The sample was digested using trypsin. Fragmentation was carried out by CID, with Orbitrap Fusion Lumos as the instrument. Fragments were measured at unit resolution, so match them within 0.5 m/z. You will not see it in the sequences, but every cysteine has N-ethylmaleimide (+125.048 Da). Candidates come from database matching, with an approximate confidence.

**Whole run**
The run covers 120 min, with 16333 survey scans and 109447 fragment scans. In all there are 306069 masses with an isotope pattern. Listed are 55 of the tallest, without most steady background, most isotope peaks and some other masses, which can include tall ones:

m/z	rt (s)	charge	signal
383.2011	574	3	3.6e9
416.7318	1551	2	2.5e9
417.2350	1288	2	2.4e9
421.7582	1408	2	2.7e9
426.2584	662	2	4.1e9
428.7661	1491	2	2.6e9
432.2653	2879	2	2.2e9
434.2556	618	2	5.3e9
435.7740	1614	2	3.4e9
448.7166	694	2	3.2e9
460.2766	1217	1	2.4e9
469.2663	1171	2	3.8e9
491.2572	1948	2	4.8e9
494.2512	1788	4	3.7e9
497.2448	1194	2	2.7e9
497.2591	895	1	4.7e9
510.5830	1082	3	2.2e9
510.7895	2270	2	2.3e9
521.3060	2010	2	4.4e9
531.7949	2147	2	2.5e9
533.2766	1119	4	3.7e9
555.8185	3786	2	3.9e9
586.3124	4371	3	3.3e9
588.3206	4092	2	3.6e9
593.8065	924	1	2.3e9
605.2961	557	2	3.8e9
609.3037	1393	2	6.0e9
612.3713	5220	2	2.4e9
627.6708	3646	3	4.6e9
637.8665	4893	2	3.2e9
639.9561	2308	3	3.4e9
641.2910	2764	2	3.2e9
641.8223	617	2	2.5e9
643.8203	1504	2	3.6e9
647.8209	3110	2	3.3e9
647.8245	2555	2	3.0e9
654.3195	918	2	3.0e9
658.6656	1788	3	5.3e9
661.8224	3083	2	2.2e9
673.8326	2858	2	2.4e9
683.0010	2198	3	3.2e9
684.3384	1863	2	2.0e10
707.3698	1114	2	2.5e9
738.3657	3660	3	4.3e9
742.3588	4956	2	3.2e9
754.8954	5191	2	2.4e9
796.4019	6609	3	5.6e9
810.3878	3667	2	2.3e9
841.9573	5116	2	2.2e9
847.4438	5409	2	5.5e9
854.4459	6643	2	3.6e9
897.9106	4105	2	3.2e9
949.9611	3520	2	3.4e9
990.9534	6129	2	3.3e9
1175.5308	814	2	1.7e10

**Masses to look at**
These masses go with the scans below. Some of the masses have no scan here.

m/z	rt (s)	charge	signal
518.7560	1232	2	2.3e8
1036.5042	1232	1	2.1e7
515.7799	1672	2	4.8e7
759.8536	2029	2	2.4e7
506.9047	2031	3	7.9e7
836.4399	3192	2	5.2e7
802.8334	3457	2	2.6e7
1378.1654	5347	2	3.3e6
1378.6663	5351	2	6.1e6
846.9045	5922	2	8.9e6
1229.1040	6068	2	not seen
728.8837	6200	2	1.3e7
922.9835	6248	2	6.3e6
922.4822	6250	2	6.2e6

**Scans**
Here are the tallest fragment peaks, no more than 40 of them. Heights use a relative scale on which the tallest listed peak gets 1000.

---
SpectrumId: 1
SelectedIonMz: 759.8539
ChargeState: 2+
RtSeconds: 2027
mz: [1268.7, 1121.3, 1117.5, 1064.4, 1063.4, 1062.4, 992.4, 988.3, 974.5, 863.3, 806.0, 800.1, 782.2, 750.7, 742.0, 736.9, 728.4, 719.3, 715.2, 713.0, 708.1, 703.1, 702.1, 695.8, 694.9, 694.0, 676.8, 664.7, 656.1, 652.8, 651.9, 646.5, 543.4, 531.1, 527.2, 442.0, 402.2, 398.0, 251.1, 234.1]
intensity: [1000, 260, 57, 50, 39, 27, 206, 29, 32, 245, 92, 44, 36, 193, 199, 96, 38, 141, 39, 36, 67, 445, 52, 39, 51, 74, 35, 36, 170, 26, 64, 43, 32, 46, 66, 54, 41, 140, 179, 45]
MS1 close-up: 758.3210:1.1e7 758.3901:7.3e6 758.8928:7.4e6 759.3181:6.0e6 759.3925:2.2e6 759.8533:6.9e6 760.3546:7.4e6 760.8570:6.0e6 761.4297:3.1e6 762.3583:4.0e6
First choice: IHFEEGSGMENLR (prob. 99%)
Fragment annotation: 251.1 b2; 398.0 b3; 402.2 y3; 527.2 b4; 531.1 y4; 656.1 b5; 702.1 y6-NH3; 703.1 y12++; 713.0 b6; 719.3 y6; 750.7 precursor-H2O++; 782.2 b7-H2O; 800.1 b7; 806.0 y7; 863.3 y8; 974.5 y9-H2O; 988.3 b9; 992.4 y9; 1117.5 b10; 1121.3 y10; 1268.7 y11

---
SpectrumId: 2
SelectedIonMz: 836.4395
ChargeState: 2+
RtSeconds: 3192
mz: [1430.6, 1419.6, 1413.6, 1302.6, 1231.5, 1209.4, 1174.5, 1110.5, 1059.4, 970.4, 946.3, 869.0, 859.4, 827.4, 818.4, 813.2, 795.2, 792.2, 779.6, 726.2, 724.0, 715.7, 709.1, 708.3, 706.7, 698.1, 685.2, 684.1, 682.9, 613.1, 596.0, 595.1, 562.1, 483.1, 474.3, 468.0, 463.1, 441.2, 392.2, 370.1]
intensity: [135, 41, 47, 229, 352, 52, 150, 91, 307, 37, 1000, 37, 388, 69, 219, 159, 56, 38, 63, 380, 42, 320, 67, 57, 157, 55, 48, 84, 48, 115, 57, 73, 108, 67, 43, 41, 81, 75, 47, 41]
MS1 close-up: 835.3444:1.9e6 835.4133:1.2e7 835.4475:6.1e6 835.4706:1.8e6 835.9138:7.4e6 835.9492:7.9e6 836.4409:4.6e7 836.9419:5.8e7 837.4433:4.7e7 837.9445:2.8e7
First choice: IQQAGDISPTVVAGGMK (prob. 99%)
Fragment annotation: 370.1 b3; 392.2 y4; 441.2 b4; 463.1 y5; 562.1 y6; 595.1 b6-H2O; 613.1 b6; 698.1 a7; 706.7 y15-H2O++; 708.3 b7-H2O; 709.1 b7-NH3; 715.7 y15++; 726.2 b7; 795.2 b8-H2O; 813.2 b8; 827.4 precursor-H2O++; 859.4 y9; 946.3 y10; 1059.4 y11; 1110.5 b11; 1174.5 y12; 1209.4 b12; 1231.5 y13; 1302.6 y14; 1413.6 y15-NH3; 1430.6 y15

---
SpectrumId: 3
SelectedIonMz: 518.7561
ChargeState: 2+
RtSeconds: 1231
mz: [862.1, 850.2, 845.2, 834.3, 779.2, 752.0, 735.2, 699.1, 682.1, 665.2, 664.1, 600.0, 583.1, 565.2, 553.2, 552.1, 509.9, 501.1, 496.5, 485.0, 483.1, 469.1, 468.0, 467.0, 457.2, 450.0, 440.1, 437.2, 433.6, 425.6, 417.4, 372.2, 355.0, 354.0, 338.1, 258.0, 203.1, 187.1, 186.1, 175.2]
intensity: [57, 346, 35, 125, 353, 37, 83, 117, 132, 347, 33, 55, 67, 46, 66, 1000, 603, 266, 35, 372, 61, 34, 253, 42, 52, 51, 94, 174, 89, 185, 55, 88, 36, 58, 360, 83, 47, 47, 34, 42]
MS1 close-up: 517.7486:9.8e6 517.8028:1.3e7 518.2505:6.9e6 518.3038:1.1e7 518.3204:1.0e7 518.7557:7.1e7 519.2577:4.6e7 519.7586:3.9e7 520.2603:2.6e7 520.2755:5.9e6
First choice: ADANLDVYR (prob. 99%)
Fragment annotation: 175.2 y1; 187.1 b2; 258.0 b3; 338.1 y2; 354.0 b4-H2O; 372.2 b4; 425.6 y7++; 437.2 y3; 457.2 a5; 467.0 b5-H2O; 468.0 b5-NH3; 469.1 b5-NH3 iso1; 483.1 y8++; 485.0 b5; 509.9 precursor-H2O++; 552.1 y4; 553.2 y4 iso1; 583.1 b6-NH3; 600.0 b6; 665.2 y5; 682.1 b7-NH3; 699.1 b7; 779.2 y6; 834.3 a8; 845.2 b8-NH3; 850.2 y7; 862.1 b8

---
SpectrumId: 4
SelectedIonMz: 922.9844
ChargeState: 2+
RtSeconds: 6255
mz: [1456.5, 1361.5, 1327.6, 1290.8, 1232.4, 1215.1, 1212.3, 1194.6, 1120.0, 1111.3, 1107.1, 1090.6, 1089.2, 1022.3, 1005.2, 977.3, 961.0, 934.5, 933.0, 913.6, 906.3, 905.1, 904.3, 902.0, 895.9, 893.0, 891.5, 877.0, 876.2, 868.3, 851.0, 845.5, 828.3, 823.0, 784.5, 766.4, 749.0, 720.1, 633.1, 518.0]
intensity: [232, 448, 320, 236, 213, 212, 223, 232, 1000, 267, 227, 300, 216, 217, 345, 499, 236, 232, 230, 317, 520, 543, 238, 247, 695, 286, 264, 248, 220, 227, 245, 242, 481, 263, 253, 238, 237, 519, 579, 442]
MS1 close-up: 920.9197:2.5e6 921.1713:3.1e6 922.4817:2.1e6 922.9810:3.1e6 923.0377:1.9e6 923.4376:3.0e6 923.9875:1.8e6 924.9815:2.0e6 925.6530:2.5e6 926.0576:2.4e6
First choice: GILTVELNAGQ[+0.9840]MVEDVR (prob. 25%); alternatively GILTVELN[+0.9840]AGQMVEDVR (prob. 5%)
Fragment annotation (top candidate): 518.0 y4; 877.0 y7; 913.6 precursor-H2O++; 1005.2 y9; 1232.4 y11; 1327.6 b13; 1361.5 y12; 1456.5 b14

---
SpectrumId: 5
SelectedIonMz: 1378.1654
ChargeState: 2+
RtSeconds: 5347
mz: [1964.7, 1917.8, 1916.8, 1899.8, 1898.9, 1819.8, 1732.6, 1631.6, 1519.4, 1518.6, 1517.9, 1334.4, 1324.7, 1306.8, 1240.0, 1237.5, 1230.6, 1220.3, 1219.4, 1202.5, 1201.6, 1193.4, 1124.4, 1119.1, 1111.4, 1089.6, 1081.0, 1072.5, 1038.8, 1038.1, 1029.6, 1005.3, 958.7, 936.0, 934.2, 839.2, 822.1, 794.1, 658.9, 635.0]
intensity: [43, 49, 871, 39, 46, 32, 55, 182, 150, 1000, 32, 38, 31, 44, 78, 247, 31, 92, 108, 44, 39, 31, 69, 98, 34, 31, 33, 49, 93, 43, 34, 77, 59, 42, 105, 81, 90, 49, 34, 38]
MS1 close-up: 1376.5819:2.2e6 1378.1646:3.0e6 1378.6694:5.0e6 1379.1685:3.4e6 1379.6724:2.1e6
First choice: IYGYDNLPSTLPSSQNAGELTQMQK (prob. 99%)
Fragment annotation: 635.0 y5; 822.1 b7-NH3; 839.2 b7; 934.2 y8; 958.7 y18++; 1072.5 y20++; 1119.1 y10; 1124.4 b10; 1202.5 y22-H2O++; 1219.4 b11-H2O; 1237.5 b11; 1240.0 y23++; 1518.6 y14; 1519.4 y14 iso1; 1631.6 y15; 1819.8 y17; 1898.9 y18-H2O; 1916.8 y18; 1917.8 y18 iso1

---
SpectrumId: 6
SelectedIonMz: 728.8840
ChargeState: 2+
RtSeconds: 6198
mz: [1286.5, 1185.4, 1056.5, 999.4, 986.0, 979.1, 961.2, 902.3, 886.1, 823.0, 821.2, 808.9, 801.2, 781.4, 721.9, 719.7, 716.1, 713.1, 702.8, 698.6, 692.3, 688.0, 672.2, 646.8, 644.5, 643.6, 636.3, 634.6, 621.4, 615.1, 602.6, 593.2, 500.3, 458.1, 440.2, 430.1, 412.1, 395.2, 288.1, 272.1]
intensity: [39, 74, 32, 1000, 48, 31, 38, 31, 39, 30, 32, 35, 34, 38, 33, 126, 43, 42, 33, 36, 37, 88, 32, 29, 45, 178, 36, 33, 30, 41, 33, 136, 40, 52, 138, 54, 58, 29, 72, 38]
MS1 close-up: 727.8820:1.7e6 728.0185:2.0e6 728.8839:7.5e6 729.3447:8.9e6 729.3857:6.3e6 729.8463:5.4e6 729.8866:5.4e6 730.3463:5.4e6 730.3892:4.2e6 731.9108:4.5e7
First choice: AVTWPTICALTR (prob. 99%)
Fragment annotation: 272.1 b3; 430.1 a4; 440.2 b4-H2O; 458.1 b4; 500.3 y8++; 593.2 y9++; 643.6 y10++; 688.0 y5; 719.7 precursor-H2O++; 801.2 y6; 902.3 y7; 999.4 y8; 1185.4 y9; 1286.5 y10

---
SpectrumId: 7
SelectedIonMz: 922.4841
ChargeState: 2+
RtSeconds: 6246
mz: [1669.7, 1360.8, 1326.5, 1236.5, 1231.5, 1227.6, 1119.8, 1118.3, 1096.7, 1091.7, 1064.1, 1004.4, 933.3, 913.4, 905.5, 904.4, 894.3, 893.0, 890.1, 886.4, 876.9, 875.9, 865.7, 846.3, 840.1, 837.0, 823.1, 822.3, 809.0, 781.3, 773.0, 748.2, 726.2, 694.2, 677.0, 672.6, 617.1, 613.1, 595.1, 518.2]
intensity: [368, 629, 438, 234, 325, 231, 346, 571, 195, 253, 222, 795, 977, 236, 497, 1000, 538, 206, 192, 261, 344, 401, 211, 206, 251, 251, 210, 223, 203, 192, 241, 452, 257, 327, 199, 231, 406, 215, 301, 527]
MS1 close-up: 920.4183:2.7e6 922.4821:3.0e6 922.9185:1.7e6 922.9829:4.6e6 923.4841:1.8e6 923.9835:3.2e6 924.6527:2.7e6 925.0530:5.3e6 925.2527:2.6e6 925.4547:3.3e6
First choice: GILTVELNAGQMVEDVR (prob. 99%)
Fragment annotation: 518.2 y4; 595.1 b6-H2O; 613.1 b6; 617.1 y5; 726.2 b7; 748.2 y6; 781.3 y14++; 822.3 b8-H2O; 840.1 b8; 894.3 y16++ or b9-NH3; 913.4 precursor-H2O++; 933.3 y8; 1004.4 y9; 1118.3 y10; 1227.6 b12; 1231.5 y11; 1326.5 b13; 1360.8 y12; 1669.7 b16

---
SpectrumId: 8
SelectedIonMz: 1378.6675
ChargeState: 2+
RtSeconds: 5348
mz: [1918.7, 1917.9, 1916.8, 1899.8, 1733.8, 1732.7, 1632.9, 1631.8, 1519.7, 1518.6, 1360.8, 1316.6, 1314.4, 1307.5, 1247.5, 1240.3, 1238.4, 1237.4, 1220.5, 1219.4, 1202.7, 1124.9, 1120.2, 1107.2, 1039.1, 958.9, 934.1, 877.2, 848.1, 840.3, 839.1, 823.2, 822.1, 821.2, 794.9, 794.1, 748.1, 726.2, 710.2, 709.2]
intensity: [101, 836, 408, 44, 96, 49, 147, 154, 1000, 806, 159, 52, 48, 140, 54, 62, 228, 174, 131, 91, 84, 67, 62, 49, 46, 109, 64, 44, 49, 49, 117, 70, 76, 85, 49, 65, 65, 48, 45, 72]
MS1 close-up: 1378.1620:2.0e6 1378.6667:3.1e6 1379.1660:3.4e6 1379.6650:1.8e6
First choice: IYGYDNLPSTLPSSQNAGELTQMQK selected as M+1 (prob. 90%)
Fragment annotation: 709.2 b6-NH3; 726.2 b6; 748.1 y6; 821.2 b7-H2O; 839.1 b7; 840.3 b7 iso1; 877.2 y7; 958.9 y18++; 1107.2 b10-NH3; 1202.7 y22-H2O++; 1219.4 b11-H2O; 1220.5 b11-NH3; 1237.4 b11; 1240.3 y23++; 1247.5 y11; 1518.6 y14; 1631.8 y15; 1632.9 y15 iso1; 1733.8 b16-NH3; 1899.8 y18-NH3; 1916.8 y18

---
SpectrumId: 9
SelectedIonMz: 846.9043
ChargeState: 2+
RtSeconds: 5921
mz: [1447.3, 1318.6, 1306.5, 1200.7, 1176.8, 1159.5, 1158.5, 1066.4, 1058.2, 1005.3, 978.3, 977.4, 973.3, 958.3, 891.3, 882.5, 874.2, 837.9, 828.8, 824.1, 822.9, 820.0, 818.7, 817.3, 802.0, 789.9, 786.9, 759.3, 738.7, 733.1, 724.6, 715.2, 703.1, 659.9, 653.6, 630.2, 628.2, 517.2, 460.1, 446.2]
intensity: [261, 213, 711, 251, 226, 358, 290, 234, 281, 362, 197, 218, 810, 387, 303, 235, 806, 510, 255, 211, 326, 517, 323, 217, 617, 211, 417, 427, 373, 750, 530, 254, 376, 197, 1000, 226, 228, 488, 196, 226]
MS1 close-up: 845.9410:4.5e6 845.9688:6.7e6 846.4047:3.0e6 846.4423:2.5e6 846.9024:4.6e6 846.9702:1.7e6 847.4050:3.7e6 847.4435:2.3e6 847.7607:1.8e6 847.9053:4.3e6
First choice: TDM[+15.9949]ENLVDEIAAEVK (prob. 99%)
Fragment annotation: 446.2 y4; 517.2 y5; 630.2 y6; 703.1 b6-NH3; 738.7 y13++; 759.3 y7; 837.9 precursor-H2O++; 874.2 y8; 973.3 y9; 1158.5 b10-H2O; 1318.6 b12; 1447.3 b13

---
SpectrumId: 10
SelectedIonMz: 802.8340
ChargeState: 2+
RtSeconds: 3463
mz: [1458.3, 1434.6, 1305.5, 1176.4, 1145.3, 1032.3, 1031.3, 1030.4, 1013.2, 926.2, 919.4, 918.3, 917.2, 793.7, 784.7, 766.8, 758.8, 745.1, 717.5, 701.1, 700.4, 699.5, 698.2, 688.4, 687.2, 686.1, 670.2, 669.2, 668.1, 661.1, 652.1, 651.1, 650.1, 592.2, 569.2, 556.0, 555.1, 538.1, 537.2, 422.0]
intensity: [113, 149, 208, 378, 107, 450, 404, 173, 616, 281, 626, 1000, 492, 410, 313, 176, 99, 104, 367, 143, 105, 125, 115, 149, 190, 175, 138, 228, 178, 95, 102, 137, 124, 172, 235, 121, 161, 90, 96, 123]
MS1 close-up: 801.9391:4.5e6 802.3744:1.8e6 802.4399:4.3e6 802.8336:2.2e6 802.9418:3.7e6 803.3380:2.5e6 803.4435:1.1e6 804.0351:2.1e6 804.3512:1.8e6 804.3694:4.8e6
First choice: AVEEYSCEFGSMK (prob. 99%)
Fragment annotation: 422.0 y4; 569.2 y5; 592.2 b5; 661.1 b6-H2O; 698.2 y6; 717.5 y11++; 793.7 precursor-H2O++; 926.2 y7; 1013.2 y8; 1176.4 y9; 1305.5 y10; 1434.6 y11; 1458.3 b12

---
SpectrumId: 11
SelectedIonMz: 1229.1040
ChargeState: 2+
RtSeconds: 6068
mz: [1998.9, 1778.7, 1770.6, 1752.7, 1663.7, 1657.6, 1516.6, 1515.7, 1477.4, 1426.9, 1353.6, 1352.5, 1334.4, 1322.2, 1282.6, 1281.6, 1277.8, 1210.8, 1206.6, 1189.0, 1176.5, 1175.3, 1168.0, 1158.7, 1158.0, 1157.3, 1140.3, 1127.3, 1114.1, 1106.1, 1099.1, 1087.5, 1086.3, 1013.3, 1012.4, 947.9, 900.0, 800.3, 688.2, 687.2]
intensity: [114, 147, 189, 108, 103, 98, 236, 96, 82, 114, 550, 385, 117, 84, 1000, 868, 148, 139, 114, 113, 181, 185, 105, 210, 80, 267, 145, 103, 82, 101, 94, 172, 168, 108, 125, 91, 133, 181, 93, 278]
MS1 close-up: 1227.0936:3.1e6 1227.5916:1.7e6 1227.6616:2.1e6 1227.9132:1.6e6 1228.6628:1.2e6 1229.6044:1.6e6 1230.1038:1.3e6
First choice: ATAGSAGYDFYAPGDIVLGPGETVK selected as M+1 (prob. 90%)
Fragment annotation: 687.2 y7; 688.2 y7 iso1; 800.3 y8; 1012.4 y10; 1086.3 b11-H2O; 1157.3 b12-H2O; 1175.3 b12; 1281.6 y13; 1352.5 y14; 1515.7 y15

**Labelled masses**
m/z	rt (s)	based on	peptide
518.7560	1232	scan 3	ADANLDVYR
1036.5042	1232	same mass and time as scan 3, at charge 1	ADANLDVYR
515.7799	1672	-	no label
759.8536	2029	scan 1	IHFEEGSGMENLR
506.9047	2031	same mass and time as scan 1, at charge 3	IHFEEGSGMENLR
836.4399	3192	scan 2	IQQAGDISPTVVAGGMK
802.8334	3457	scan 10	AVEEYSCEFGSMK
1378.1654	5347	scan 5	IYGYDNLPSTLPSSQNAGELTQMQK
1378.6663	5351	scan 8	IYGYDNLPSTLPSSQNAGELTQMQK selected as M+1
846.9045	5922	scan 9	TDM[+15.9949]ENLVDEIAAEVK
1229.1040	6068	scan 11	ATAGSAGYDFYAPGDIVLGPGETVK selected as M+1
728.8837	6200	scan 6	AVTWPTICALTR
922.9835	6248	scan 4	GILTVELNAGQ[+0.9840]MVEDVR (only a guess)
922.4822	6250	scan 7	GILTVELNAGQMVEDVR